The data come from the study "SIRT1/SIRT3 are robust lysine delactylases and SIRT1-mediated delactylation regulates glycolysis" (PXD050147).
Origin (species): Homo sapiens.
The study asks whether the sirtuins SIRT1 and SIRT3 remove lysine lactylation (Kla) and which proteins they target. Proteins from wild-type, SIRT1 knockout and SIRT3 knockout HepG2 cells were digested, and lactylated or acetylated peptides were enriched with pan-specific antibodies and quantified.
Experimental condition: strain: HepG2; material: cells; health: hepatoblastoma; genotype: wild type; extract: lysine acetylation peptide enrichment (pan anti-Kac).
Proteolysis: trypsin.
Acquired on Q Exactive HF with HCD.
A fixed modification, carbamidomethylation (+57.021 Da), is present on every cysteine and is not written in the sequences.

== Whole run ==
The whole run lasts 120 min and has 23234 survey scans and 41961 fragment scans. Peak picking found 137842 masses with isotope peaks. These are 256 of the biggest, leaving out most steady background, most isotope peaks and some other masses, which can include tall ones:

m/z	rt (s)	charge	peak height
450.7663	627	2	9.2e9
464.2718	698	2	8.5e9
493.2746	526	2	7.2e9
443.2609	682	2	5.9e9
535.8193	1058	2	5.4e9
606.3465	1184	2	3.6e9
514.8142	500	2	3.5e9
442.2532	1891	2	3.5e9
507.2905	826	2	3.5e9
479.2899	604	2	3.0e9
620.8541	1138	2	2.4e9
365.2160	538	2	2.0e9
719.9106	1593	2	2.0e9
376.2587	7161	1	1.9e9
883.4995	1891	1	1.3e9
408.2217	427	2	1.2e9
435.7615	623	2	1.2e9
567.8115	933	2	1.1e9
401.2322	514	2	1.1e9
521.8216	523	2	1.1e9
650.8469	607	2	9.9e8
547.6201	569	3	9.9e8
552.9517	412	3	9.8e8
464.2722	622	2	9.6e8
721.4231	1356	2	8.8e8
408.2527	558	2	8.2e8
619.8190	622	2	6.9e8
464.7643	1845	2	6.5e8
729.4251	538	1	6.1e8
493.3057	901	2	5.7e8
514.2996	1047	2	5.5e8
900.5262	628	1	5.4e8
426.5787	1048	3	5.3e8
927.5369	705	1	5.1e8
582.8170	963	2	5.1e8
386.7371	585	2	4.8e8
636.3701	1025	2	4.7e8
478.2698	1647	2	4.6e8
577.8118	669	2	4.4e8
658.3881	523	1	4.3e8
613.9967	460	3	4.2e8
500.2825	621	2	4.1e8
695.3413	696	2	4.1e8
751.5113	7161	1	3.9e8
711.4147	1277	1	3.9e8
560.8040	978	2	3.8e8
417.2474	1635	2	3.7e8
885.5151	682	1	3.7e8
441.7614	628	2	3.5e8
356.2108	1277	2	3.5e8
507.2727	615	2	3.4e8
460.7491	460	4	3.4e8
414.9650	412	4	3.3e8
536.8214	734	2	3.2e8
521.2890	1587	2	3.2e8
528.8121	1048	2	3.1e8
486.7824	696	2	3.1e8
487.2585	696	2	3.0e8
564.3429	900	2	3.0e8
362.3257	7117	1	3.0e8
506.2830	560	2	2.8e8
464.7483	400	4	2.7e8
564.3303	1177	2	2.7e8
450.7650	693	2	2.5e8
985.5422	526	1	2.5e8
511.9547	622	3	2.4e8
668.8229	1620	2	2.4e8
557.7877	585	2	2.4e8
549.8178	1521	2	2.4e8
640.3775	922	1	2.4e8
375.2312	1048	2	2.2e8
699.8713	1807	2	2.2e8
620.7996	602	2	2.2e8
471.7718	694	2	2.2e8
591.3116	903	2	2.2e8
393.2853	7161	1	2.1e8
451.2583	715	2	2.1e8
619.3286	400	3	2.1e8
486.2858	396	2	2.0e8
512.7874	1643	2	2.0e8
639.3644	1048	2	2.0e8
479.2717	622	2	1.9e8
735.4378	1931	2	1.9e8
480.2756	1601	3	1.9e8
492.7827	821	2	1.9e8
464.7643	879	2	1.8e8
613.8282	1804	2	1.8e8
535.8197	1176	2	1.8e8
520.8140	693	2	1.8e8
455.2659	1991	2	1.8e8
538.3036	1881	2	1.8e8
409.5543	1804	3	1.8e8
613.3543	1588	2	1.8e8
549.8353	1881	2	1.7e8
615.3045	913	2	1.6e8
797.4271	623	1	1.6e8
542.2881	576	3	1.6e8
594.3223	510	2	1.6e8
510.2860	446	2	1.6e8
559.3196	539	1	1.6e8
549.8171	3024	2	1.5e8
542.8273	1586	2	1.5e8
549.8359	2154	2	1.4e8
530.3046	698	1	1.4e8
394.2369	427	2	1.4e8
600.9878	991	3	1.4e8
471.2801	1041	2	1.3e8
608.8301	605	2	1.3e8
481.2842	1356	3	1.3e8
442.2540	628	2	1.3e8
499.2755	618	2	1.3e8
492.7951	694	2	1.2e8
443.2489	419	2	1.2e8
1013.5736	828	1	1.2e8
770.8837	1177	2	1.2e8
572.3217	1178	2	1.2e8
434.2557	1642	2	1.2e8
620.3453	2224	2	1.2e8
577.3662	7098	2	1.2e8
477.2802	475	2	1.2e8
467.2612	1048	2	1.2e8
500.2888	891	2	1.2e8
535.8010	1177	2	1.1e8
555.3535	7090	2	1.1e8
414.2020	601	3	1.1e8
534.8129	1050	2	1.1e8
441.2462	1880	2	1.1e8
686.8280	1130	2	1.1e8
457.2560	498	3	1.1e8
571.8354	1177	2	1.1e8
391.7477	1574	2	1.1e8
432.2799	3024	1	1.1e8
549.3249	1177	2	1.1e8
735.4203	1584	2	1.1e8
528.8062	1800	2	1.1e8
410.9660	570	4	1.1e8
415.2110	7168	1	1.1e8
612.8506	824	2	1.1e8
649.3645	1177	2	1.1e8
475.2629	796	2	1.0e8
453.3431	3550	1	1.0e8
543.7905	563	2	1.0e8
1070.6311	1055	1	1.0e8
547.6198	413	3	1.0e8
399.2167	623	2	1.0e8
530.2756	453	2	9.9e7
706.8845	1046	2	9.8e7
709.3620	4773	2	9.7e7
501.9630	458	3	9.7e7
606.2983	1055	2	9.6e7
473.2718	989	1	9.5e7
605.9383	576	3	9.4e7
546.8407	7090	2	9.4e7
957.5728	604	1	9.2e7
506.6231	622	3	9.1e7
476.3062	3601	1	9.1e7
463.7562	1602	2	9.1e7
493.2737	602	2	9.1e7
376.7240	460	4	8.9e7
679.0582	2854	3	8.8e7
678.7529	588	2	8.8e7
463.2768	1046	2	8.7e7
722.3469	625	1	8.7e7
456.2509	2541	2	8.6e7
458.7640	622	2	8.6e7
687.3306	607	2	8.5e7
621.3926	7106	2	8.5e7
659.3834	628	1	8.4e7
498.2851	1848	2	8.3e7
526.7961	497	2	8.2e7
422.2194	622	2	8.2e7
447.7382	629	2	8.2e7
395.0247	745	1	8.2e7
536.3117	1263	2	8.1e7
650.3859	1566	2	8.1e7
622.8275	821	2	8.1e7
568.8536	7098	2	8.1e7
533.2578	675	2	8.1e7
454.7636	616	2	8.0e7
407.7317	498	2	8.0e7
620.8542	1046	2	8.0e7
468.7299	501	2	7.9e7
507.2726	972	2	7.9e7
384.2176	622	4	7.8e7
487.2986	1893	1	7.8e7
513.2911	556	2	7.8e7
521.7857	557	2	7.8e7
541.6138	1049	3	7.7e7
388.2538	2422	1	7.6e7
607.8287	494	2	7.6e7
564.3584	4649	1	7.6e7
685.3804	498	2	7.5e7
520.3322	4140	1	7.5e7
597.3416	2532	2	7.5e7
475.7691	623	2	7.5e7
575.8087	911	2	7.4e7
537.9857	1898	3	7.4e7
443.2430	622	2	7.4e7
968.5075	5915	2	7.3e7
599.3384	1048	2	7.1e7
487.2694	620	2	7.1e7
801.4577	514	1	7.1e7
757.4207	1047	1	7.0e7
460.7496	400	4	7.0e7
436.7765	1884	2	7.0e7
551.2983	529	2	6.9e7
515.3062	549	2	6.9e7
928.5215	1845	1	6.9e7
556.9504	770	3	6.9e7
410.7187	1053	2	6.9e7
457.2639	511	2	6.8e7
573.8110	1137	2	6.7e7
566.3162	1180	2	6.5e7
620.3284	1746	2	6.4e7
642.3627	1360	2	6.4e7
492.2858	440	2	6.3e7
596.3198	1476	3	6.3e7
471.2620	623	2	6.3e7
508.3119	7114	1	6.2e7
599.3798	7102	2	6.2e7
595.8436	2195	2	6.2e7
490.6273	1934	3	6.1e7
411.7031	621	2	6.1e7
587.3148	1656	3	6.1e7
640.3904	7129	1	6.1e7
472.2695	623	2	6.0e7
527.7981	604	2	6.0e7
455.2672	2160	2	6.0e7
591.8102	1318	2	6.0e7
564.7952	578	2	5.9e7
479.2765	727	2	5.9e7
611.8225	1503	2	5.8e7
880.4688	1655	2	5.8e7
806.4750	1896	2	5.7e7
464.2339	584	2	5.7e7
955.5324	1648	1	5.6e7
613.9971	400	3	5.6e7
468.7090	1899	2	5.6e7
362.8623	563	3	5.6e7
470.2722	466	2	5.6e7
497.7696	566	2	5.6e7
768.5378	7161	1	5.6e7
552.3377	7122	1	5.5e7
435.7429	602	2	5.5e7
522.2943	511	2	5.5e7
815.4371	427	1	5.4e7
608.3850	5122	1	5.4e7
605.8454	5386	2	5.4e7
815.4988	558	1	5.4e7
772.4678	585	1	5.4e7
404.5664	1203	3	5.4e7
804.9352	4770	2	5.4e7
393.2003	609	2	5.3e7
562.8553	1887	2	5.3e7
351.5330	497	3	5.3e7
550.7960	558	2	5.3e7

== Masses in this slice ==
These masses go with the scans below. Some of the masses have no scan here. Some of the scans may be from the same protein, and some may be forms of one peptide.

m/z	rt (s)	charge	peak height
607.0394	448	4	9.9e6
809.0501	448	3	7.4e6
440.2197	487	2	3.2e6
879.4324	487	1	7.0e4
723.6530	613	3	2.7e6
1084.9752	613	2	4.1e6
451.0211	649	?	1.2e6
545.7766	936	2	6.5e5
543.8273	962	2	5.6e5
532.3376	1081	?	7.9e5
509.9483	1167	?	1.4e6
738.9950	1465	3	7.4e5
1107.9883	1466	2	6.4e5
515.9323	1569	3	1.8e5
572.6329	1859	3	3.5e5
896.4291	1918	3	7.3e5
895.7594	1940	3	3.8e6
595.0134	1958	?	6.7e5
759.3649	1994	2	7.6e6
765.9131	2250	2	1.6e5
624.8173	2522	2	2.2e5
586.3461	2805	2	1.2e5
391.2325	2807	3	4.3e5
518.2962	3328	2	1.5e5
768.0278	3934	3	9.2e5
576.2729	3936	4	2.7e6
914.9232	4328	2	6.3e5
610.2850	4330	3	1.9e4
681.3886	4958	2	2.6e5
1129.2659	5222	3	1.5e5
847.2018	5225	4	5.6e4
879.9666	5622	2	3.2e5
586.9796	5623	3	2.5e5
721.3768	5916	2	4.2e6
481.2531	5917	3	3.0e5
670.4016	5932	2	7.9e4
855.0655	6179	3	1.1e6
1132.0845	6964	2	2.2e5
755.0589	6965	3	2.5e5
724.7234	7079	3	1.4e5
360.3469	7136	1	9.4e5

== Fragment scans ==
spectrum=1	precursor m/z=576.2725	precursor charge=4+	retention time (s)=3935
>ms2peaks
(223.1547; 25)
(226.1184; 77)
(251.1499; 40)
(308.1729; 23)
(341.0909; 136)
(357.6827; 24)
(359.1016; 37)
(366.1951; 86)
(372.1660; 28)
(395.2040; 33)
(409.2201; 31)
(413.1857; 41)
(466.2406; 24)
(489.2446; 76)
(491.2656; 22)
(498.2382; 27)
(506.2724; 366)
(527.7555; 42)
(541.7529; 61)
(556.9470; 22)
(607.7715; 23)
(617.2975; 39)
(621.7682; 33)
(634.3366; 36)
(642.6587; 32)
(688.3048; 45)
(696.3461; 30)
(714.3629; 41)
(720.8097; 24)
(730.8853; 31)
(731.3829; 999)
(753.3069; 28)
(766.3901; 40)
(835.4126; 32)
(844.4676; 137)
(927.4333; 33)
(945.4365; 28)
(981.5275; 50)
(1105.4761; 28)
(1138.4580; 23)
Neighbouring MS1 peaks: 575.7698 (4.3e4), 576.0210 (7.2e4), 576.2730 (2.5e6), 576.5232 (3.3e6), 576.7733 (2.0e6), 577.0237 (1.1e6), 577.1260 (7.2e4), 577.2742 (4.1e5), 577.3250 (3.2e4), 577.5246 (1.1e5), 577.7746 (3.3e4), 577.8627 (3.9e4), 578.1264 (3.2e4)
Possible peptides:
1. ESCSK(ac)HASGTSFHLPQPSFR (fairly high, 85%)
2. another sequence or form (very low, 15%)
Fragment matches: 731.38 = y6 | 506.27 = y4 | 844.47 = y7 | 366.20 = y6++ | 226.12 = internal PQ | 489.24 = y4-NH3 | 981.53 = y8 | 714.36 = y6-NH3 | 251.15 = internal HL | 766.39 = y14++ | 359.10 = b3-H2O | 634.34 = y5 | 395.20 = internal SK(ac)H | 642.66 = y17+++ | 409.22 = y3 | 372.17 = internal SFH | 223.15 = internal HL-CO | 357.68 = y6-NH3++ | 466.24 = internal SK(ac)HA | 308.17 = internal K(ac)H | 556.95 = y15+++ | 491.27 = y8++

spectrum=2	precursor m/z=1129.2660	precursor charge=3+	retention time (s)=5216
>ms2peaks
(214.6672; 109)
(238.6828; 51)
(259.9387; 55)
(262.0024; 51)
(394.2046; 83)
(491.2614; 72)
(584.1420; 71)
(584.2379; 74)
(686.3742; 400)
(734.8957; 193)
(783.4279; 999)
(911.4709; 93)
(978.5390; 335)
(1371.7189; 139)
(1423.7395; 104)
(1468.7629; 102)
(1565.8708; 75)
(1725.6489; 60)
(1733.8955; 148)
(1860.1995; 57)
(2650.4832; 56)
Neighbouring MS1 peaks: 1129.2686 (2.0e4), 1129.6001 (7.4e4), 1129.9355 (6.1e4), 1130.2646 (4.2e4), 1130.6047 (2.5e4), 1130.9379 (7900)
Possible peptides:
1. TQPPTTVSTGK(ac)PTSQVPAPPPPAQPPPAAVEAAR (low, 50%)
2. (ac)-TQPPTTVSTGKPTSQVPAPPPPAQPPPAAVEAAR (very low, 5%)
3. another sequence or form (low, 45%)
Fragment matches (best match): 783.43 = y16++ | 686.37 = y14++ | 978.54 = y10 | 734.90 = y15++ | 1371.72 = y14 | 1468.76 = y15 | 1565.87 = y16 | 491.26 = internal PPPAQ

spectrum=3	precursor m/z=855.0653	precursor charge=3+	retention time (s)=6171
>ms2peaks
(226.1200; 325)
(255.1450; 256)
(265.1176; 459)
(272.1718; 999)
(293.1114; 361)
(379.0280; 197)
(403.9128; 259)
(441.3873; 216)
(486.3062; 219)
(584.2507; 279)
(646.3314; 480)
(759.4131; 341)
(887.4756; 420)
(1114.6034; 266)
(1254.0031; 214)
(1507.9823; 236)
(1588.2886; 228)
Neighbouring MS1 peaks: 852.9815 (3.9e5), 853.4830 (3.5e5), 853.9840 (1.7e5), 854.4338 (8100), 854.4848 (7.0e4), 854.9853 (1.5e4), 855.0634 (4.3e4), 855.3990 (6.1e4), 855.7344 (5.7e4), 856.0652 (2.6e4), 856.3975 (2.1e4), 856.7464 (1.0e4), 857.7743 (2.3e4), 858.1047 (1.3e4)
Possible peptides:
1. YEFSPQTLCCYGK(ac)QLCTIPR (fairly high, 90%)
Fragment matches: 272.17 = y2 | 646.33 = y5 | 265.12 = a2 | 887.48 = y7 | 293.11 = b2 | 759.41 = y6 | 226.12 = internal PQ | 1114.60 = y9 | 255.15 = y2-NH3 | 486.31 = y4

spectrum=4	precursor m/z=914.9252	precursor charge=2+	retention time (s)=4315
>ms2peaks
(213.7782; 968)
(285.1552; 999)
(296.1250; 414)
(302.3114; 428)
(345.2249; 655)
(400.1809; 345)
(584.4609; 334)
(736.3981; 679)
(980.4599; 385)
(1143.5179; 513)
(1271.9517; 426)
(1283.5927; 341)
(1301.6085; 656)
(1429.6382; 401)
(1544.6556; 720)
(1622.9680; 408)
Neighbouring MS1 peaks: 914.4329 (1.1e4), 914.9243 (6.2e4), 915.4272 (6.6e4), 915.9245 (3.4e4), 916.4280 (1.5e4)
Possible peptides:
1. NK(ac)DQGTYEDYVEGLR (fairly high, 95%)
Fragment matches: 285.16 = b2 | 1544.66 = y13 | 736.40 = y6 | 1301.61 = y11 | 345.22 = y3 | 1143.52 = y9 | 1429.64 = y12 | 980.46 = y8 | 400.18 = b3 | 1283.59 = y11-H2O

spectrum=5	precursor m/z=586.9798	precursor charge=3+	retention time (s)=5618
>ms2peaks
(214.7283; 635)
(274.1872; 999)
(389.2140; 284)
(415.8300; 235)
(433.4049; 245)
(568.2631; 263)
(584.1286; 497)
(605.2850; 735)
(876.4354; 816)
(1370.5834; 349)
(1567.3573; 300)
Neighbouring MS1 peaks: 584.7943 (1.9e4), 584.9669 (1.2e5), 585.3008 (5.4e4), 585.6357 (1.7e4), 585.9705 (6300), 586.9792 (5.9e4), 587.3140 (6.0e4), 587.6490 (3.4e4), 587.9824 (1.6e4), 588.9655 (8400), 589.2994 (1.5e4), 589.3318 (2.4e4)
Possible peptides:
1. ENK(ac)TAVVVGTITDDVR (fairly high, 85%)
2. (ac)-ENKTAVVVGTITDDVR (very low, 5%)
Fragment matches (best match): 274.19 = y2 | 876.44 = y8 | 605.29 = y5 | 389.21 = y3 | 568.26 = b5-H2O

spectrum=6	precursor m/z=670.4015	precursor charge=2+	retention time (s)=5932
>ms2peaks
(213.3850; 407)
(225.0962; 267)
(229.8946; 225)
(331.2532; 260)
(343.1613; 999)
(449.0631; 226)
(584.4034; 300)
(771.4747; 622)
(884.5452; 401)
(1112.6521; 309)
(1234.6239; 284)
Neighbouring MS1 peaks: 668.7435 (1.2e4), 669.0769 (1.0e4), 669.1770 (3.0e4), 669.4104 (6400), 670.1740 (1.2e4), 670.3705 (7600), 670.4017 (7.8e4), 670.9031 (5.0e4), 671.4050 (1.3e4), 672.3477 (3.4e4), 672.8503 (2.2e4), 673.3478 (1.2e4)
Possible peptides:
1. GK(ac)DLIGVQNLLK (fairly high, 85%)
2. another sequence or form (very low, 15%)
Fragment matches: 343.16 = b3 | 771.47 = y7 | 884.55 = y8 | 1112.65 = y10

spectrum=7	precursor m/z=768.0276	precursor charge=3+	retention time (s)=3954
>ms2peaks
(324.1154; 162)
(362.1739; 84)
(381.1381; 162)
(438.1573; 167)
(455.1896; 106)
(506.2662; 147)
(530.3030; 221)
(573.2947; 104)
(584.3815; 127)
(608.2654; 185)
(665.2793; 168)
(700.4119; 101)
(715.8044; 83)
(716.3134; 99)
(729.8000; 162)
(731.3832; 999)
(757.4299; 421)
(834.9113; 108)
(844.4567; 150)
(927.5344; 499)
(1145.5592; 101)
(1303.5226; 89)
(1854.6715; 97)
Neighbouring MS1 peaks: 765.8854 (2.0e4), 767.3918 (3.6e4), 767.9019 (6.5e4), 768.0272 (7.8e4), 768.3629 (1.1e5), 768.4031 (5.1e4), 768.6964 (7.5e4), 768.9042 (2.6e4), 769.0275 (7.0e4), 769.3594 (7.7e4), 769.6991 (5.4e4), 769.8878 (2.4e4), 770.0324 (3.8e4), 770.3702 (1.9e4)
Same neutral mass as scan 1, in a different charge state and at about the same time. Recurring here: that scan's y4, y6 and y7.
Possible peptides:
1. ESCSK(ac)HASGTSFHLPQPSFR (low, 55%)
2. another sequence or form (low, 45%)
Fragment matches: 731.38 = y6 | 729.80 = b13++ | 844.46 = y7 | 506.27 = y4 | 834.91 = y15++ | 1303.52 = b12-H2O

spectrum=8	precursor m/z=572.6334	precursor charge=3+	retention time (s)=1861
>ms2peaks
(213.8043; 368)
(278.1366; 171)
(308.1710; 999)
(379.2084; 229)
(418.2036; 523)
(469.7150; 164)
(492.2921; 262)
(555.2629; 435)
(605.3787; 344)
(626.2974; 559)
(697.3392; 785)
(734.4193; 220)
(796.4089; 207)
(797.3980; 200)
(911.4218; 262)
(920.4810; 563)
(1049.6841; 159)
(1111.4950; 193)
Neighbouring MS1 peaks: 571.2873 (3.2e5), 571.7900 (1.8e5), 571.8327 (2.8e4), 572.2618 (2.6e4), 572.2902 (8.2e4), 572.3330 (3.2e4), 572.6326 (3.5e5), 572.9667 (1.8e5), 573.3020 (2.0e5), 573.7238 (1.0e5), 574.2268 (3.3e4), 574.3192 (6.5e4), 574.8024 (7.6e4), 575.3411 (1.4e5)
Possible peptides:
1. K(ac)HALLEADVAAHQDR (high, 98%)
Fragment matches: 308.17 = b2 | 697.34 = y6 | 920.48 = b8 | 626.30 = y5 | 418.20 = y3 | 555.26 = y4 | 605.38 = b5 | 492.29 = b4 | 911.42 = y8 | 379.21 = b3 | 734.42 = b6 | 796.41 = y7 | 1111.50 = y10 | 278.14 = y4++

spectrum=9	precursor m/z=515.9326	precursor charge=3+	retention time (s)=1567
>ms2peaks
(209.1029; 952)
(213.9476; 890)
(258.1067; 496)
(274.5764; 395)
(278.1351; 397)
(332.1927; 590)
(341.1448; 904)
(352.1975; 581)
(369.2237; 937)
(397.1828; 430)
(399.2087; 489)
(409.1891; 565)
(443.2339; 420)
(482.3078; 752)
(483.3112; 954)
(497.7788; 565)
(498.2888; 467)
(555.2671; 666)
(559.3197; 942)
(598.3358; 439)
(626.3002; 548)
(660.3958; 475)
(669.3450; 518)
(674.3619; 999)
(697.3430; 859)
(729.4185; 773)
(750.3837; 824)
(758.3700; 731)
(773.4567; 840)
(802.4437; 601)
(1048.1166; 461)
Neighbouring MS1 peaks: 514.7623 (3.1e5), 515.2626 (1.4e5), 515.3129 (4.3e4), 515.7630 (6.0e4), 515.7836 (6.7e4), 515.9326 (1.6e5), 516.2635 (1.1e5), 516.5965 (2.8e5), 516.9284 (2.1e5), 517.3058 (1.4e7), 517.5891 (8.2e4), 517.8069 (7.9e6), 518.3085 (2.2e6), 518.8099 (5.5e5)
Relative to scan 8, the neutral mass is about 170.10 Da lighter. Shared peaks include scan 8's y4, y4++, y5 and y6. Moved by the same mass: scan 8's b3 to 209.10 (b2 here), b8 to 750.38 (b7 here).
Possible peptides:
1. HALLEADVAAHQDR (medium, 80%)
2. another sequence or form (very low, 20%)
Fragment matches: 209.10 = b2 | 697.34 = y6 | 750.38 = b7 | 555.27 = y4 | 626.30 = y5 | 669.35 = y12++ | 278.14 = y4++

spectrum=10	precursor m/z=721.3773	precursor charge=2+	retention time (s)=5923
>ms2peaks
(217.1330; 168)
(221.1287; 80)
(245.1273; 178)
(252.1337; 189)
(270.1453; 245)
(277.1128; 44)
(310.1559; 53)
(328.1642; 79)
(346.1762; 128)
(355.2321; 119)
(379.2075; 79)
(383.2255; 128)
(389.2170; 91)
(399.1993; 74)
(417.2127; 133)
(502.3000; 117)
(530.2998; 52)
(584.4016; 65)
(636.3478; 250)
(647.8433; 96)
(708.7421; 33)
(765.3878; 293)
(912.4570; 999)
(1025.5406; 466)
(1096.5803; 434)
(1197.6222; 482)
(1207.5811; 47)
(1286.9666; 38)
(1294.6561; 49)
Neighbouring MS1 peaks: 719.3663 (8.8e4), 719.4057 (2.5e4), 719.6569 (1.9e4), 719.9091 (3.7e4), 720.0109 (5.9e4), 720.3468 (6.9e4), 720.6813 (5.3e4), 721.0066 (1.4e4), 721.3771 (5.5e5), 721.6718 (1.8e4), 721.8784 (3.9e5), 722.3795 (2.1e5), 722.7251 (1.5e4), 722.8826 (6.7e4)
Possible peptides:
1. FPTAIFESK(ac)GFR (high, 99%)
Fragment matches: 912.46 = y7 | 1197.62 = y10 | 1025.54 = y8 | 1096.58 = y9 | 765.39 = y6 | 636.35 = y5 | 270.15 = internal PTA | 252.13 = internal PTA-H2O | 245.13 = b2 | 217.13 = a2 | 417.21 = b4 | 346.18 = b3 | 383.23 = internal PTAI | 502.30 = a5 | 647.84 = y11++ | 389.22 = a4 | 379.21 = y3 | 328.16 = b3-H2O | 399.20 = b4-H2O | 530.30 = b5

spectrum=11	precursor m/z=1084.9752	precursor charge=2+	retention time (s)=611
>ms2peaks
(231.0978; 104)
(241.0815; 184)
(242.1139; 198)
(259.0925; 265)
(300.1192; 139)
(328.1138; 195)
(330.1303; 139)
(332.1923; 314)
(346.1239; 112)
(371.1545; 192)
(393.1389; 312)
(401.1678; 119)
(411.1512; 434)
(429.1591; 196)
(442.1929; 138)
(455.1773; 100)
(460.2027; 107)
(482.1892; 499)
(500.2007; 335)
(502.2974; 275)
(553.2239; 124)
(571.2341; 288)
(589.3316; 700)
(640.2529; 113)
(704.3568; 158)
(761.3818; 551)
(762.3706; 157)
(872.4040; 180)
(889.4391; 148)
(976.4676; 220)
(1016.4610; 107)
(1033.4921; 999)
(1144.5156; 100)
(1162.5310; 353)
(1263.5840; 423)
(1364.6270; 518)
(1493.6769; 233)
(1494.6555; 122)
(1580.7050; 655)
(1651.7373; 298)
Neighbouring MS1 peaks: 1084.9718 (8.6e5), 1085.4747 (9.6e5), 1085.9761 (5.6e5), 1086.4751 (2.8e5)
Possible peptides:
1. EESTAASETTEGSQGDSK(ac)NAK (high, 99%)
Fragment matches: 1033.49 = y10 | 589.33 = y5 | 1580.71 = y15 | 761.38 = y7 | 1364.63 = y13 | 1263.58 = y12 | 1162.53 = y11 | 500.20 = b5-H2O | 332.19 = y3 | 1651.74 = y16 | 571.23 = b6-H2O | 502.30 = y4 | 259.09 = b2 | 1493.68 = y14 | 976.47 = y9 | 429.16 = b4-H2O | 328.11 = b3-H2O | 241.08 = b2-H2O | 872.40 = y8-NH3 | 704.36 = y6 | 889.44 = y8 | 346.12 = b3 | 1016.46 = y10-NH3 | 231.10 = a2 | 1144.52 = y11-H2O

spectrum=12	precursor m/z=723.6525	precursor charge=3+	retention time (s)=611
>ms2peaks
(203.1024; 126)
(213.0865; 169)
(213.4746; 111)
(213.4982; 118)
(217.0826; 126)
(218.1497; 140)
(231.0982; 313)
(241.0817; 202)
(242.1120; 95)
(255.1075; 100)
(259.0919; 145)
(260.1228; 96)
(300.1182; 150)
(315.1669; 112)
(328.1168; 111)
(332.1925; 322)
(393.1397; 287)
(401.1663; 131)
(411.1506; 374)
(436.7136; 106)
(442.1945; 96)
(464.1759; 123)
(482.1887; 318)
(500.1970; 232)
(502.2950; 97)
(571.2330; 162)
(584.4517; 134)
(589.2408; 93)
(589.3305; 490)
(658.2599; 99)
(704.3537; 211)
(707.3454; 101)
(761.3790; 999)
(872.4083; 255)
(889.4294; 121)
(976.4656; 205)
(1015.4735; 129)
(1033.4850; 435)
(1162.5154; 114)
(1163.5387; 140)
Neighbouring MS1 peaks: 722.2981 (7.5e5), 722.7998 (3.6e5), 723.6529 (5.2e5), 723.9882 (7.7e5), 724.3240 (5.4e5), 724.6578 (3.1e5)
Same neutral mass as scan 11, in a different charge state and at about the same time. Recurring here: that scan's y4, y5, y6, y7, y8, y9, y10 and y11.
Possible peptides:
1. EESTAASETTEGSQGDSK(ac)NAK (high, 99%)
Fragment matches: 761.38 = y7 | 589.33 = y5 | 1033.49 = y10 | 332.19 = y3 | 231.10 = a2 | 872.41 = y8-NH3 | 500.20 = b5-H2O | 704.35 = y6 | 976.47 = y9 | 241.08 = b2-H2O | 571.23 = b6-H2O | 259.09 = b2 | 218.15 = y2 | 1015.47 = y10-H2O | 217.08 = internal ES | 203.10 = internal TT | 889.43 = y8 | 1162.52 = y11 | 315.17 = y3-NH3 | 328.12 = b3-H2O | 436.71 = y8-NH3++ | 658.26 = b7-H2O | 502.30 = y4 | 260.12 = internal STA | 242.11 = internal STA-H2O | 589.24 = b6

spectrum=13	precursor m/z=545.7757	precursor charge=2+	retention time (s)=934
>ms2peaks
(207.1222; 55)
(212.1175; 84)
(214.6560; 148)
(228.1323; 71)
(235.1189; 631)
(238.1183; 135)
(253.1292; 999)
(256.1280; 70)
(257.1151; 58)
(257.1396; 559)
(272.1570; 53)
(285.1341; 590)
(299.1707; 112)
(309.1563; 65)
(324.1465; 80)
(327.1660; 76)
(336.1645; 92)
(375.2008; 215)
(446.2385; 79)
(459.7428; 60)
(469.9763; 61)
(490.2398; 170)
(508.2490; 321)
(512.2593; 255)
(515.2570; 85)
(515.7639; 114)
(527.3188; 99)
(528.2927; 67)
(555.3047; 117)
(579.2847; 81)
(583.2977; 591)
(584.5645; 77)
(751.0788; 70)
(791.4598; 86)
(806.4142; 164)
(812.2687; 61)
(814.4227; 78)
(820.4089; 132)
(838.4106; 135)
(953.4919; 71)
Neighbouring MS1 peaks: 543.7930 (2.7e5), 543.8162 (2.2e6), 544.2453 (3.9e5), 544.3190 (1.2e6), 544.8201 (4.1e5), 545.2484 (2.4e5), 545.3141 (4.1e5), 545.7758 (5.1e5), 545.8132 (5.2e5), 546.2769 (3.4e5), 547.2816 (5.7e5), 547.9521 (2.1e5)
Possible peptides:
1. HFGK(ac)APGTPH (high, 99%)
Fragment matches: 253.13 = y2 | 235.12 = y2-H2O | 583.30 = b5 | 285.13 = b2 | 257.14 = a2 | 508.25 = y5 | 512.26 = b4 | 375.20 = y7++ | 490.24 = y5-H2O | 806.41 = y8 | 238.12 = internal PGT-H2O | 838.41 = b8 | 820.41 = b8-H2O | 555.30 = a5 | 299.17 = internal GK(ac)A | 336.16 = y3-H2O | 579.28 = y6 | 324.15 = b3-H2O | 446.24 = internal FGK(ac)A | 327.17 = internal APGT | 953.49 = y9 | 228.13 = internal GK(ac) | 256.13 = internal PGT

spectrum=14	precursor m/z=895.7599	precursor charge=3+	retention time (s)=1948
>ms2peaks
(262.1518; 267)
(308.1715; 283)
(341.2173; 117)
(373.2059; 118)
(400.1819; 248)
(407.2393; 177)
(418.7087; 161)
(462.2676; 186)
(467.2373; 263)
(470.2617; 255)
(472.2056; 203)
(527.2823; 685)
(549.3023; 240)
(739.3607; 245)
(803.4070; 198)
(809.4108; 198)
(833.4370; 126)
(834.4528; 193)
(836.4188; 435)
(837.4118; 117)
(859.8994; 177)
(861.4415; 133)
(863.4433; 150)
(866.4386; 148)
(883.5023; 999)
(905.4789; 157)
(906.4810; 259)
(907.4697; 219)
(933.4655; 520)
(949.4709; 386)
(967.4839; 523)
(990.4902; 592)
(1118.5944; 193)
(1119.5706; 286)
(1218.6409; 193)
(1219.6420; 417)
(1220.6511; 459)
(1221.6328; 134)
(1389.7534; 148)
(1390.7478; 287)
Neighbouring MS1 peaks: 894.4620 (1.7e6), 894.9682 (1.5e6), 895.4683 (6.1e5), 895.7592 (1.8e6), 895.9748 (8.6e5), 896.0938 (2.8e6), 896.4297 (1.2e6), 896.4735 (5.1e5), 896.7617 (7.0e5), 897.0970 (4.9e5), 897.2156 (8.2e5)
Possible peptides:
1. K(ac)HVTTAEGTPGTTDQEGPPPDGPPEK (fairly high, 90%)
Fragment matches: 527.28 = y5 | 990.49 = y10 | 967.48 = b9 | 933.47 = y9 | 836.42 = y8 | 949.47 = b9-H2O | 308.17 = b2 | 467.24 = y9++ | 470.26 = y4 | 739.36 = y7 | 472.21 = internal PGTTD | 809.41 = b7 | 407.24 = b3 | 859.90 = y17++ | 418.71 = y8++ | 866.44 = b8 | 373.21 = y3

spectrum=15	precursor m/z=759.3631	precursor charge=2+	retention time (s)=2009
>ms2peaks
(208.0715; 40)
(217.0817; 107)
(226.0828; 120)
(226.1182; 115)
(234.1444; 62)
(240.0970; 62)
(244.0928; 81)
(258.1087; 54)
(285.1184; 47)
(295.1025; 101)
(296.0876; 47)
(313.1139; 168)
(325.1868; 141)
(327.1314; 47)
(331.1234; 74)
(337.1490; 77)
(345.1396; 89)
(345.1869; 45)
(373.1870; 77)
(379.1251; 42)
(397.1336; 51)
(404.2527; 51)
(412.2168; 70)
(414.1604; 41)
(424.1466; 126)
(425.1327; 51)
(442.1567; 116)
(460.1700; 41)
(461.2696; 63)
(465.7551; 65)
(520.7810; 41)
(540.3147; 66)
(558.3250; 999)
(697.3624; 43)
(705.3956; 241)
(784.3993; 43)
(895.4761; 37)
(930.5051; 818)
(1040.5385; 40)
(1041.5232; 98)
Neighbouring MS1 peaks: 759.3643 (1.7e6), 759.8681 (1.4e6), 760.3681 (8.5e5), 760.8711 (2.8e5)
Possible peptides:
1. ENSEQPQFPGK(ac)SK (high, 99%)
Fragment matches: 558.33 = y5 | 930.51 = y8 | 705.40 = y6 | 313.11 = b3-H2O | 325.19 = internal PGK(ac) | 226.08 = b2-H2O | 442.16 = b4-H2O | 226.12 = internal QP | 217.08 = internal SE | 1041.52 = y9-NH3 | 345.14 = internal SEQ | 244.09 = b2 | 373.19 = internal PQF | 331.12 = b3 | 412.22 = internal PGK(ac)S | 540.31 = y5-H2O | 465.76 = y8++ | 461.27 = y4 | 234.14 = y2 | 240.10 = internal EQ-H2O | 258.11 = internal EQ | 404.25 = y3 | 327.13 = internal SEQ-H2O | 697.36 = internal PQFPGK(ac) | 520.78 = y9-H2O++ | 460.17 = b4 | 1040.54 = y9-H2O

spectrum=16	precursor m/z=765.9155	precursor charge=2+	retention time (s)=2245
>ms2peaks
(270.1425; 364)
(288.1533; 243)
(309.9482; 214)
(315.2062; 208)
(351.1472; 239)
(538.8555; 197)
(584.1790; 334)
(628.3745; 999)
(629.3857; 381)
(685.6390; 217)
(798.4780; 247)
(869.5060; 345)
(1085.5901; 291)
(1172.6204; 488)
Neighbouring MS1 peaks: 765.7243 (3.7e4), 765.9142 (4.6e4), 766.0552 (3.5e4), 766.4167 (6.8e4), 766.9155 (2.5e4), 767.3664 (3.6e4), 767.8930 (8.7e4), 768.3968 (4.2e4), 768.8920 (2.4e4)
Possible peptides:
1. STVASSEAK(ac)PAATIR (fairly high, 90%)
Fragment matches: 628.37 = y6 | 1172.62 = y11 | 270.14 = b3-H2O | 1085.59 = y10 | 798.48 = y7 | 288.15 = b3

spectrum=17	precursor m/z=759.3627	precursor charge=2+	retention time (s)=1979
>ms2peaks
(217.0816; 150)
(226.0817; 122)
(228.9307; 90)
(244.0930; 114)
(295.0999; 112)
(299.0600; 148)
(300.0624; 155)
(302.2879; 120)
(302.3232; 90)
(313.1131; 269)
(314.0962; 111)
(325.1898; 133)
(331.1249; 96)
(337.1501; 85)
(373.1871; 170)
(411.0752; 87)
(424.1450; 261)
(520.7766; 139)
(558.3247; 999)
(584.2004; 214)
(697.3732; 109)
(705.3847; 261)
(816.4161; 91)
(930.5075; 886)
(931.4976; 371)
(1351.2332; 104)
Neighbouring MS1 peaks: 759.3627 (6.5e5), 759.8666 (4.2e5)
Same precursor as scan 15. The peaks in common include that scan's b2, b3, y5 and y8.
Possible peptides:
1. ENSEQPQFPGK(ac)SK (fairly high, 85%)
2. another sequence or form (very low, 15%)
Fragment matches: 558.32 = y5 | 930.51 = y8 | 313.11 = b3-H2O | 373.19 = internal PQF | 217.08 = internal SE | 520.78 = y9-H2O++ | 325.19 = internal PGK(ac) | 226.08 = b2-H2O | 244.09 = b2 | 314.10 = b3-NH3 | 331.12 = b3

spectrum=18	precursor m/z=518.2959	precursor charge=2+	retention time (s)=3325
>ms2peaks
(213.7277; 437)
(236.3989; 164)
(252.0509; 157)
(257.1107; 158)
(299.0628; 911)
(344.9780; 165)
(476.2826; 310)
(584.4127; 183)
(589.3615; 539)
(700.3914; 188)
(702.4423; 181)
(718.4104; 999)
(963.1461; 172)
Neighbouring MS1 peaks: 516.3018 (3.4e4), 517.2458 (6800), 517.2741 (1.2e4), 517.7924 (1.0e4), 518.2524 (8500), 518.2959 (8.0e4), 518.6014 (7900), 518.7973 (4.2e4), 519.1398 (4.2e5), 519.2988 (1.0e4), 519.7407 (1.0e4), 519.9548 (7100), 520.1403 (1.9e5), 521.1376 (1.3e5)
Possible peptides:
1. FK(ac)ELSTLR (fairly high, 85%)
2. another sequence or form (very low, 15%)
Fragment matches: 718.41 = y6 | 589.36 = y5 | 476.28 = y4 | 700.39 = y6-H2O

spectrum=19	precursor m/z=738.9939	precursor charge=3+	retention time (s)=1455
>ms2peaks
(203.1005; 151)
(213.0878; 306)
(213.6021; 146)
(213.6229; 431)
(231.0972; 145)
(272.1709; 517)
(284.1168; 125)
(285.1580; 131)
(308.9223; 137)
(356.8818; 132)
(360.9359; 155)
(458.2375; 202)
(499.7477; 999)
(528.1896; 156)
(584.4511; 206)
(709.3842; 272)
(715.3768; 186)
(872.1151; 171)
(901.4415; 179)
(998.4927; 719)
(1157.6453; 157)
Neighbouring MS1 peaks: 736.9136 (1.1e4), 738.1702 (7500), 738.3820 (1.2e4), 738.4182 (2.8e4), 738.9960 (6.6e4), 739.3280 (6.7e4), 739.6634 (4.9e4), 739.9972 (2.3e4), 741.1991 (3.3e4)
Possible peptides:
1. TETQAEDTEPDPGESK(ac)GEPR (fairly high, 90%)
Fragment matches: 499.75 = y9++ | 998.49 = y9 | 272.17 = y2 | 213.09 = b2-H2O | 458.24 = y4 | 715.38 = y6 | 901.44 = y8 | 203.10 = a2 | 231.10 = b2

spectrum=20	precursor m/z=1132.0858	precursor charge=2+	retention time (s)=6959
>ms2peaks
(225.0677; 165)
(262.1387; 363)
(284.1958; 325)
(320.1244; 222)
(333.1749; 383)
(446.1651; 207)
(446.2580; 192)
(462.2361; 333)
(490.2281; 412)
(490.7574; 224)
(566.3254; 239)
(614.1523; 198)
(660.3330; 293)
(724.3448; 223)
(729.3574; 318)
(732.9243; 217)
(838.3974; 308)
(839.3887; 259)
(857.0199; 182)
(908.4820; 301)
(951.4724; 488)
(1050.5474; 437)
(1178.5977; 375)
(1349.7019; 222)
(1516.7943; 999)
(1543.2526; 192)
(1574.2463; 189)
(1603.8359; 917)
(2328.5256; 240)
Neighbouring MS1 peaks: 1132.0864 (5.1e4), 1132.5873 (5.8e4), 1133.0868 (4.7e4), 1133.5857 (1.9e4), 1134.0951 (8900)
Possible peptides:
1. GFGDLK(ac)SPAGLQVLNDYLADK (high, 99%)
Fragment matches: 1516.79 = y14 | 1603.84 = y15 | 951.47 = y8 | 1050.55 = y9 | 490.23 = b5 | 333.17 = y3 | 1178.60 = y10 | 262.14 = y2 | 462.24 = a5 | 284.20 = internal LK(ac) | 729.36 = b7-H2O | 838.40 = y7 | 660.33 = b6 | 566.33 = internal PAGLQV | 724.34 = y6 | 320.12 = internal FGD | 446.26 = y4

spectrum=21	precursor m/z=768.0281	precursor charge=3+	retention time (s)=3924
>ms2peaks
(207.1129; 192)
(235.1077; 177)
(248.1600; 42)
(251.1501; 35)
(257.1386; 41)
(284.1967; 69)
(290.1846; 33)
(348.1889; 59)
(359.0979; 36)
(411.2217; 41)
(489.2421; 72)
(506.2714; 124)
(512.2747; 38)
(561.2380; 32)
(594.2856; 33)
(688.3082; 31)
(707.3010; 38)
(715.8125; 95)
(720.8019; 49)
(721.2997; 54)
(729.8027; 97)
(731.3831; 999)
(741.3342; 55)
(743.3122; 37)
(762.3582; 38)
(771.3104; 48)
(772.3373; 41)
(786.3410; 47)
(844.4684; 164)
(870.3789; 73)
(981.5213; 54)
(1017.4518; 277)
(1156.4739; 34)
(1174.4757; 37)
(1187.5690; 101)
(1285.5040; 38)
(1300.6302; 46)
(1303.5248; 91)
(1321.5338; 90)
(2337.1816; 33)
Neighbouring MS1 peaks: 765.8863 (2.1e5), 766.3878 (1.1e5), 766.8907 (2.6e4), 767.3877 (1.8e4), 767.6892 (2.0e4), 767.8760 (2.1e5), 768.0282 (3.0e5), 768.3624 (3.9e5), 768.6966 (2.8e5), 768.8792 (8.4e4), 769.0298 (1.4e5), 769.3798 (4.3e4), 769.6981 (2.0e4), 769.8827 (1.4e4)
The same neutral mass as scan 1, at another charge and at about the same time. The peaks in common include that scan's y4, y6, y7 and y8.
Possible peptides:
1. ESCSK(ac)HASGTSFHLPQPSFR (fairly high, 85%)
2. another sequence or form (very low, 15%)
Fragment matches: 731.38 = y6 | 207.11 = internal SF-CO | 235.11 = internal SF | 844.47 = y7 | 506.27 = y4 | 729.80 = b13++ | 1303.52 = b12-H2O | 1321.53 = b12 | 489.24 = y4-NH3 | 981.52 = y8 | 721.30 = b13-NH3++ | 720.80 = b13-H2O++ | 771.31 = b6 | 786.34 = b14++ | 762.36 = parent-NH3+++ | 743.31 = a6 | 1174.48 = b11 | 359.10 = b3-H2O | 251.15 = internal HL | 1156.47 = b11-H2O

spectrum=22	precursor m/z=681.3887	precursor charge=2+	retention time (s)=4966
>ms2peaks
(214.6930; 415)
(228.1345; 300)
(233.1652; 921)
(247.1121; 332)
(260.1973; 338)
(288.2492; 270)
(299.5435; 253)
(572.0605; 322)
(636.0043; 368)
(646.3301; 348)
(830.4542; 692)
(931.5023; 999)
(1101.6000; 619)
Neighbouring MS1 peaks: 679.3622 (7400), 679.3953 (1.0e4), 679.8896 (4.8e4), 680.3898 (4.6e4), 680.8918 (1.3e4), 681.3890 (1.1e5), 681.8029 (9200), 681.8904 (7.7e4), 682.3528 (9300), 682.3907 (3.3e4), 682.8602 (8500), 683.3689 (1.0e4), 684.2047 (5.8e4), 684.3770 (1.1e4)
Possible peptides:
1. LFK(ac)TALQEEIK (high, 99%)
Fragment matches: 931.50 = y8 | 233.17 = a2 | 830.45 = y7 | 1101.60 = y9 | 646.33 = y5 | 260.20 = y2

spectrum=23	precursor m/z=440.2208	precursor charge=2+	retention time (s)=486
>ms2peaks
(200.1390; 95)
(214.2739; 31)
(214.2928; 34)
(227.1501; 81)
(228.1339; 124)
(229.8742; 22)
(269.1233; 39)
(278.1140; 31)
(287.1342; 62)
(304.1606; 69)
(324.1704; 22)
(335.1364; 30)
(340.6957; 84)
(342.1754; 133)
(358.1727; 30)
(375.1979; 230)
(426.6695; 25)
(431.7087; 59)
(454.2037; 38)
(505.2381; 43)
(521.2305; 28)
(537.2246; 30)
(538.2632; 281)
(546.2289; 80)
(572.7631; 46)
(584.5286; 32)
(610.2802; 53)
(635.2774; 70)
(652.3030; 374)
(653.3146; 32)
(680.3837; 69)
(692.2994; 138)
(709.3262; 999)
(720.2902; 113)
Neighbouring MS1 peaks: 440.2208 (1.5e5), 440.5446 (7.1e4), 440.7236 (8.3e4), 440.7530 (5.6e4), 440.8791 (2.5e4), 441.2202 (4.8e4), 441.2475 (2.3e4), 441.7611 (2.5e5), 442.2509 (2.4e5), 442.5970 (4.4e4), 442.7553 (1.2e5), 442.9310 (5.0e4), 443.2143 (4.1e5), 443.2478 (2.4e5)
Possible peptides:
1. K(ac)GNYAER (high, 98%)
Fragment matches: 709.33 = y6 | 652.30 = y5 | 538.26 = y4 | 375.20 = y3 | 692.30 = y6-NH3 | 342.18 = b3 | 228.13 = b2 | 200.14 = a2 | 635.28 = y5-NH3 | 304.16 = y2 | 287.13 = y2-NH3 | 431.71 = parent-NH3++ | 505.24 = b4 | 278.11 = internal NY | 358.17 = y3-NH3 | 335.14 = internal GNY | 521.23 = y4-NH3 | 324.17 = b3-H2O

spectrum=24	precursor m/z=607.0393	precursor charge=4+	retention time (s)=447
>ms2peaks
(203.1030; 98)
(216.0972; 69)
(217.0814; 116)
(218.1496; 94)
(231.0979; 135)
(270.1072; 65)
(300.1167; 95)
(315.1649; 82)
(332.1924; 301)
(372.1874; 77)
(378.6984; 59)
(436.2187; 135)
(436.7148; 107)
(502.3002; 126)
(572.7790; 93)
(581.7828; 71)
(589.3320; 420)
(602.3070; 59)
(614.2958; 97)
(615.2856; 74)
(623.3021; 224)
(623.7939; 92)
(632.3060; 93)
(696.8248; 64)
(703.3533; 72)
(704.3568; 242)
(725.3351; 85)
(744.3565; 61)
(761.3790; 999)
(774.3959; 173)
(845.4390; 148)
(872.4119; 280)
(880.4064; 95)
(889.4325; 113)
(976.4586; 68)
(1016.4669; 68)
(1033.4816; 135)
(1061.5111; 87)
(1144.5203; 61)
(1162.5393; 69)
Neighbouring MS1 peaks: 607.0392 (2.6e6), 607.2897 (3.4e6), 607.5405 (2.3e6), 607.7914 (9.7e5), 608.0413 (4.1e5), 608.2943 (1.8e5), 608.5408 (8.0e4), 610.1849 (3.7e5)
Against scan 11, this peptide measures about 256.19 Da heavier. Recurring here: scan 11's y3, y4, y5, y6, y7, y8, y9 and y10. Shifted by that mass: that scan's b3 to 602.31 (b5 here).
Possible peptides:
1. KKEESTAASETTEGSQGDSK(ac)NAK (high, 99%)
Fragment matches: 761.38 = y7 | 589.33 = y5 | 332.19 = y3 | 872.41 = y8-NH3 | 704.36 = y6 | 623.30 = b12-H2O++ | 774.40 = b7 | 845.44 = b8 | 436.22 = y8-H2O++ | 1033.48 = y10 | 231.10 = internal ET | 502.30 = y4 | 217.08 = internal ES | 889.43 = y8 | 436.71 = y8-NH3++ | 203.10 = internal TT | 218.15 = y2 | 572.78 = b11-H2O++ | 632.31 = b12++ | 623.79 = b12-NH3++ | 1061.51 = b10 | 725.34 = b14++ | 315.16 = y3-NH3 | 372.19 = y7-H2O++ | 703.35 = b6 | 581.78 = b11++ | 216.10 = internal SQ | 1162.54 = b11 | 976.46 = y9 | 1016.47 = y10-NH3 | 696.82 = b13++ | 744.36 = y7-NH3 | 1144.52 = y11-H2O | 602.31 = b5 | 378.70 = b7-H2O++

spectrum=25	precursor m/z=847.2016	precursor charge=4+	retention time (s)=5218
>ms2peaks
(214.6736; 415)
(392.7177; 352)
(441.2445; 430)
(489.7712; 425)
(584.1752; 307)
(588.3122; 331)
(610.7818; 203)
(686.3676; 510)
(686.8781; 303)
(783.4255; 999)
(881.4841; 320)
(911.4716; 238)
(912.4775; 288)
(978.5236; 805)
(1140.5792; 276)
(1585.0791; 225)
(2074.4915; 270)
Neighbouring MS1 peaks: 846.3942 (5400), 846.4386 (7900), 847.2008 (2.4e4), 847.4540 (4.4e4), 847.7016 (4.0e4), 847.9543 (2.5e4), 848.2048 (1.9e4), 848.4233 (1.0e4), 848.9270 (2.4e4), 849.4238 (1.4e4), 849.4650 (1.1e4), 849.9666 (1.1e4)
Possible peptides:
1. TQPPTTVSTGK(ac)PTSQVPAPPPPAQPPPAAVEAAR (low, 50%)
2. (ac)-TQPPTTVSTGKPTSQVPAPPPPAQPPPAAVEAAR (very low, 10%)
3. another sequence or form (low, 40%)
Fragment matches (best match): 783.43 = y16++ | 978.52 = y10 | 686.37 = y14++ | 441.24 = y9++ | 489.77 = y10++ | 392.72 = y8++ | 588.31 = internal PPPPAQ | 881.48 = y9 | 1140.58 = b11

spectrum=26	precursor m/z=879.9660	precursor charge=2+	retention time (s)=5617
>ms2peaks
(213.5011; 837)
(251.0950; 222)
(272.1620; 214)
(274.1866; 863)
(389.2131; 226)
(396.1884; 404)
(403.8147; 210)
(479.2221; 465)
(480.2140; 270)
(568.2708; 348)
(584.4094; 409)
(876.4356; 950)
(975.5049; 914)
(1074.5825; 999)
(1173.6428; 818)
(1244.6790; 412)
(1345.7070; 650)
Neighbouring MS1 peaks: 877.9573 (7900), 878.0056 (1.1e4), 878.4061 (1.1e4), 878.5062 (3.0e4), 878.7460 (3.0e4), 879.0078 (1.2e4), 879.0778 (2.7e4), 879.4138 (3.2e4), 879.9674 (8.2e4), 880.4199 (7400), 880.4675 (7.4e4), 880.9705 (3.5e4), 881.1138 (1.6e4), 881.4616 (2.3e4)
The same neutral mass as scan 5, in a different charge state and at about the same time. Recurring here: scan 5's y2, y3 and y8.
Possible peptides:
1. ENK(ac)TAVVVGTITDDVR (high, 98%)
Fragment matches: 1074.58 = y10 | 876.44 = y8 | 975.50 = y9 | 274.19 = y2 | 1173.64 = y11 | 1244.68 = y12 | 396.19 = b3-H2O | 568.27 = b5-H2O | 389.21 = y3

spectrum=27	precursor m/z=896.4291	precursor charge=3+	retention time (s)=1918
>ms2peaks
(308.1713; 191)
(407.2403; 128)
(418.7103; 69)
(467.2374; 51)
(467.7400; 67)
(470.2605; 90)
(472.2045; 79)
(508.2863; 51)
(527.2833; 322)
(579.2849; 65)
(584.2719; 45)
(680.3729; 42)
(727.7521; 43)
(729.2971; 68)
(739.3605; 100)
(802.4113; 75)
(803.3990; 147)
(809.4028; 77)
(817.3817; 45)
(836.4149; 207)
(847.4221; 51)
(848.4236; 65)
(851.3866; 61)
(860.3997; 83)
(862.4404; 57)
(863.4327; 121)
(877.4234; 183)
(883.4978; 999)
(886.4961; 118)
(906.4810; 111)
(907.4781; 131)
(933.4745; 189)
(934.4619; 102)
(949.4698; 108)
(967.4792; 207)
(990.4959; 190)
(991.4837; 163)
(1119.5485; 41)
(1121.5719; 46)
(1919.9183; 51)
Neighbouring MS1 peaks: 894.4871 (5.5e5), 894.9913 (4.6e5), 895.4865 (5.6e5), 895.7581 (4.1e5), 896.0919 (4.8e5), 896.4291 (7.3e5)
Possible peptides:
1. K(ac)HVTTAEGTPGTTDQEGPPPDGPPEK picked at isotope +2 (high, 98%)
Fragment matches: 527.28 = y5 | 836.41 = y8 | 967.48 = b9 | 308.17 = b2 | 990.50 = y10 | 933.47 = y9 | 407.24 = b3 | 949.47 = b9-H2O | 739.36 = y7 | 470.26 = y4 | 472.20 = internal PGTTD | 418.71 = y8++ | 467.74 = y9++ M+1 | 848.42 = b8-H2O | 851.39 = y17-NH3++ | 467.24 = y9++ | 508.29 = b4 | 1121.57 = b11 | 680.37 = b6

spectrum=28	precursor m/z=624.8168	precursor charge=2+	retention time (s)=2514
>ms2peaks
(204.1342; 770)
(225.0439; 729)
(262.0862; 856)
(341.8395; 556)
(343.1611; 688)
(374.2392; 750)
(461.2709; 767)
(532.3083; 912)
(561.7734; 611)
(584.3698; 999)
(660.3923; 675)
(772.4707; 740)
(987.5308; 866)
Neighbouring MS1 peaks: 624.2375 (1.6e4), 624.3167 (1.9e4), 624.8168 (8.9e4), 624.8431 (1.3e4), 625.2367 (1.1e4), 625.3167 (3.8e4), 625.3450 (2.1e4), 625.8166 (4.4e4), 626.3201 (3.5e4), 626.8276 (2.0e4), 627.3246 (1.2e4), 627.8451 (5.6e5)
Possible peptides:
1. TCLDNLASK(ac)GK (high, 98%)
Fragment matches: 532.31 = y5 | 262.09 = b2 | 204.13 = y2 | 461.27 = y4 | 374.24 = y3 | 343.16 = internal LDN

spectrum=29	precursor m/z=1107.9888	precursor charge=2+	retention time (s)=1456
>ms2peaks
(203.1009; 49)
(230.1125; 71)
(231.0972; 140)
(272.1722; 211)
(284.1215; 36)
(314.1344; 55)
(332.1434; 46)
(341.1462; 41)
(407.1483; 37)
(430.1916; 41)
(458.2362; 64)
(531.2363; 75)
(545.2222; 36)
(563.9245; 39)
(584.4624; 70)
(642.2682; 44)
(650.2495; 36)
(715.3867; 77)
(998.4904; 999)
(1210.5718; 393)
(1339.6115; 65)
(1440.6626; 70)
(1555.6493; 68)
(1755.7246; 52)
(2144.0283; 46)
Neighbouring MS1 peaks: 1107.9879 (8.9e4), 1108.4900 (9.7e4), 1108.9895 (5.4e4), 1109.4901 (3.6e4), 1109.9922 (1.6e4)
Same neutral mass as scan 19, at another charge and at about the same time. Recurring here: that scan's b2, y2, y4 and y9.
Possible peptides:
1. TETQAEDTEPDPGESK(ac)GEPR (high, 99%)
Fragment matches: 998.49 = y9 | 1210.57 = y11 | 272.17 = y2 | 231.10 = b2 | 531.24 = b5 | 230.11 = internal TQ | 1440.66 = y13 | 1339.61 = y12 | 458.24 = y4 | 314.13 = b3-H2O | 203.10 = a2 | 332.14 = b3 | 642.27 = b6-H2O | 430.19 = internal ETQA

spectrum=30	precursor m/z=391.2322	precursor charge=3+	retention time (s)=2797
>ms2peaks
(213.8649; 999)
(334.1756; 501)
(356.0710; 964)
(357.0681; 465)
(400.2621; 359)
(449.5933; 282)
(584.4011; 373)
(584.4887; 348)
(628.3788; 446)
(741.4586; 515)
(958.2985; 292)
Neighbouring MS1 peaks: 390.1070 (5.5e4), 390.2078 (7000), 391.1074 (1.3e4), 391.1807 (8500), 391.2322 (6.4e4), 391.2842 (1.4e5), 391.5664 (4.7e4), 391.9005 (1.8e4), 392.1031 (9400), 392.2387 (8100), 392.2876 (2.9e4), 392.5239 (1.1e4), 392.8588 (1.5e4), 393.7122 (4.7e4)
Possible peptides:
1. YK(ac)PLDLRPK (high, 98%)
Fragment matches: 741.46 = y6 | 334.18 = b2 | 628.38 = y5 | 400.26 = y3

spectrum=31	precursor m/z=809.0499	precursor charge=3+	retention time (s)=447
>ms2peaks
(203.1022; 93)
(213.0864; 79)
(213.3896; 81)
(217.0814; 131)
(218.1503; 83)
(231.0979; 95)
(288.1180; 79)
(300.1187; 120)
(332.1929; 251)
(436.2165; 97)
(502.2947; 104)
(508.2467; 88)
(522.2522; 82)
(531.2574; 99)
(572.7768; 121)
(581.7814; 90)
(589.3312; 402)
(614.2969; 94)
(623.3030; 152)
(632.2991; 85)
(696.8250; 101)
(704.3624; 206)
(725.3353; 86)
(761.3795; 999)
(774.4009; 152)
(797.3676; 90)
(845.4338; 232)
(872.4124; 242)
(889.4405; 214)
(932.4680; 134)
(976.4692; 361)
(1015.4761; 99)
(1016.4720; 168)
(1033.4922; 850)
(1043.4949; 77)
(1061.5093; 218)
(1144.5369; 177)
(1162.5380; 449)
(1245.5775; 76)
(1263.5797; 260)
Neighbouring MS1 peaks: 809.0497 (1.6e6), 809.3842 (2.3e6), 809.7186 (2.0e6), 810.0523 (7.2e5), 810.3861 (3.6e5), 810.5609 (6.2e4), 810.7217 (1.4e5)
Same neutral mass as scan 24, at another charge and at about the same time. The peaks in common include that scan's y3, y4, y5, y6, y7, y8, y9 and y10.
Possible peptides:
1. KKEESTAASETTEGSQGDSK(ac)NAK (high, 99%)
Fragment matches: 761.38 = y7 | 1033.49 = y10 | 589.33 = y5 | 976.47 = y9 | 1263.58 = y12 | 332.19 = y3 | 872.41 = y8-NH3 | 845.43 = b8 | 1061.51 = b10 | 889.44 = y8 | 704.36 = y6 | 1144.54 = b11-H2O | 1016.47 = y10-NH3 | 623.30 = b12-H2O++ | 774.40 = b7 | 932.47 = b9 | 217.08 = internal ES | 572.78 = b11-H2O++ | 502.29 = y4 | 696.83 = b13++ | 531.26 = b10++ | 1015.48 = y10-H2O | 436.22 = y8-H2O++ | 231.10 = internal ET | 203.10 = internal TT | 581.78 = b11++ | 508.25 = y10-H2O++ | 725.34 = b14++ | 632.30 = b12++ | 218.15 = y2 | 522.25 = b10-H2O++ | 288.12 = internal ASE | 213.09 = internal ET-H2O | 1043.49 = b10-H2O | 1245.58 = b12-H2O

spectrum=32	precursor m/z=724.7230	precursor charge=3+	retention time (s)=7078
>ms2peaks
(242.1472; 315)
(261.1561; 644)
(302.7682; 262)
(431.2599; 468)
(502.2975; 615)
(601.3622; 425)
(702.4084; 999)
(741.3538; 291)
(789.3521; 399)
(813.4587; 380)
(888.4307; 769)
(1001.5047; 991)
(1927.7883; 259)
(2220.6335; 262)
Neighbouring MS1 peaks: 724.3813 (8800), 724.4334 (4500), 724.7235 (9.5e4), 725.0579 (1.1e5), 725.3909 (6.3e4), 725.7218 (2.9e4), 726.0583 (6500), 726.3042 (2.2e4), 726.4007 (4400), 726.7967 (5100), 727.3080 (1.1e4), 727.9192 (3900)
Possible peptides:
1. VLDFEHFLPMLQTVAK(ac)NK (fairly high, 90%)
Fragment matches: 702.41 = y6 | 1001.50 = b8 | 888.43 = b7 | 261.16 = y2 | 502.30 = y4 | 431.26 = y3 | 601.36 = y5 | 813.46 = y7-NH3 | 242.15 = internal LQ | 741.35 = b6

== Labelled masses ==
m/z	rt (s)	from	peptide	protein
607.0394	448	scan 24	KKEESTAASETTEGSQGDSK(ac)NAK	CREBBP
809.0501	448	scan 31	KKEESTAASETTEGSQGDSK(ac)NAK	CREBBP
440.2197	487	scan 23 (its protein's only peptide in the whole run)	K(ac)GNYAER	H2AC1 (or a close relative) (rests on one peptide)
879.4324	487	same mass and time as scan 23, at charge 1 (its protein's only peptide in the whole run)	K(ac)GNYAER	H2AC1 (or a close relative) (rests on one peptide)
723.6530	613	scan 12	EESTAASETTEGSQGDSK(ac)NAK	CREBBP
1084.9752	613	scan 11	EESTAASETTEGSQGDSK(ac)NAK	CREBBP
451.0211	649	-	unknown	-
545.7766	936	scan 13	HFGK(ac)APGTPH	RPL18
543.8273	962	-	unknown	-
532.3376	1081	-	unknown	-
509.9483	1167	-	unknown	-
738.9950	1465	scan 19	TETQAEDTEPDPGESK(ac)GEPR	CREBBP
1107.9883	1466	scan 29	TETQAEDTEPDPGESK(ac)GEPR	CREBBP
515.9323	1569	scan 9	HALLEADVAAHQDR (uncertain)	SPTAN1, if the peptide is right
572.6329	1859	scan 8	K(ac)HALLEADVAAHQDR	SPTAN1
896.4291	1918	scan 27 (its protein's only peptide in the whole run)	K(ac)HVTTAEGTPGTTDQEGPPPDGPPEK picked at isotope +2	ARID1A (rests on one peptide)
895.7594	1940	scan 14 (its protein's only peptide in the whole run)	K(ac)HVTTAEGTPGTTDQEGPPPDGPPEK	ARID1A (rests on one peptide)
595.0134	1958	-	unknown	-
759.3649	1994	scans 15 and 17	ENSEQPQFPGK(ac)SK	BRPF3
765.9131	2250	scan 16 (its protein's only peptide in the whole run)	STVASSEAK(ac)PAATIR	NFRKB (rests on one peptide)
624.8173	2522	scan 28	TCLDNLASK(ac)GK	IQGAP1
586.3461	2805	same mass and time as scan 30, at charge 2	YK(ac)PLDLRPK	RPL35
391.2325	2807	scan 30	YK(ac)PLDLRPK	RPL35
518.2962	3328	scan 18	FK(ac)ELSTLR	SPTAN1
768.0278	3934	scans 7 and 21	ESCSK(ac)HASGTSFHLPQPSFR	BRPF3
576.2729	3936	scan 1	ESCSK(ac)HASGTSFHLPQPSFR	BRPF3
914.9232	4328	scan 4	NK(ac)DQGTYEDYVEGLR	MYL6
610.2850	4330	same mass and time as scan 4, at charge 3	NK(ac)DQGTYEDYVEGLR	MYL6
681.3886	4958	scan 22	LFK(ac)TALQEEIK	IQGAP1 (or a close relative)
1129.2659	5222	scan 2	TQPPTTVSTGK(ac)PTSQVPAPPPPAQPPPAAVEAAR (uncertain)	CREBBP, if the peptide is right
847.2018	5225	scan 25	TQPPTTVSTGK(ac)PTSQVPAPPPPAQPPPAAVEAAR (uncertain)	CREBBP, if the peptide is right
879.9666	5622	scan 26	ENK(ac)TAVVVGTITDDVR	RPL18
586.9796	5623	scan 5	ENK(ac)TAVVVGTITDDVR (site uncertain)	RPL18
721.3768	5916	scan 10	FPTAIFESK(ac)GFR	NSD3
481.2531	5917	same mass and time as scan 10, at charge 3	FPTAIFESK(ac)GFR	NSD3
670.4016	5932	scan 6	GK(ac)DLIGVQNLLK	SPTAN1
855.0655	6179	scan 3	YEFSPQTLCCYGK(ac)QLCTIPR	CREBBP
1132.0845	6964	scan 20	GFGDLK(ac)SPAGLQVLNDYLADK	EEF1B2
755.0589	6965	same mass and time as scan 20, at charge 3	GFGDLK(ac)SPAGLQVLNDYLADK	EEF1B2
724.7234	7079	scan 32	VLDFEHFLPMLQTVAK(ac)NK	MYL6
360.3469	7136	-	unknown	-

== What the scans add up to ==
- Scans 1, 15, 17 and 21: 2 peptides of Bromodomain and PHD finger-containing protein 3 (BRPF3, Q9ULD4). These scans cover residues 79-91 and 101-120 of its 1205 residues. Scan 7 may belong here too.
- Scans 3, 11, 12, 19, 24, 29 and 31: 4 peptides of CREB-binding protein (CREBBP, Q92793). These scans cover residues 999-1018, 1204-1223 and 1564-1586 of its 2442 residues. Scans 2 and 25 may belong here too.
- Scans 4 and 32: 2 peptides of Myosin light polypeptide 6 (MYL6, P60660). These scans cover residues 64-94 of its 151 residues.
- Scans 5, 13 and 26: 2 peptides of Large ribosomal subunit protein eL18 (RPL18, Q07020). These scans cover residues 76-91 and 151-160 of its 188 residues.
- Scans 6, 8 and 18: 3 peptides of Spectrin alpha chain, non-erythrocytic 1 (SPTAN1, Q13813). These scans cover residues 29-36, 719-733 and 813-824 of its 2472 residues. Scan 9 may belong here too.
- Scans 22 and 28: 2 peptides of Ras GTPase-activating-like protein IQGAP1 (IQGAP1, P46940). These scans cover residues 1025-1035 and 1533-1543 of its 1657 residues. 1 of the peptides could also come from a close relative.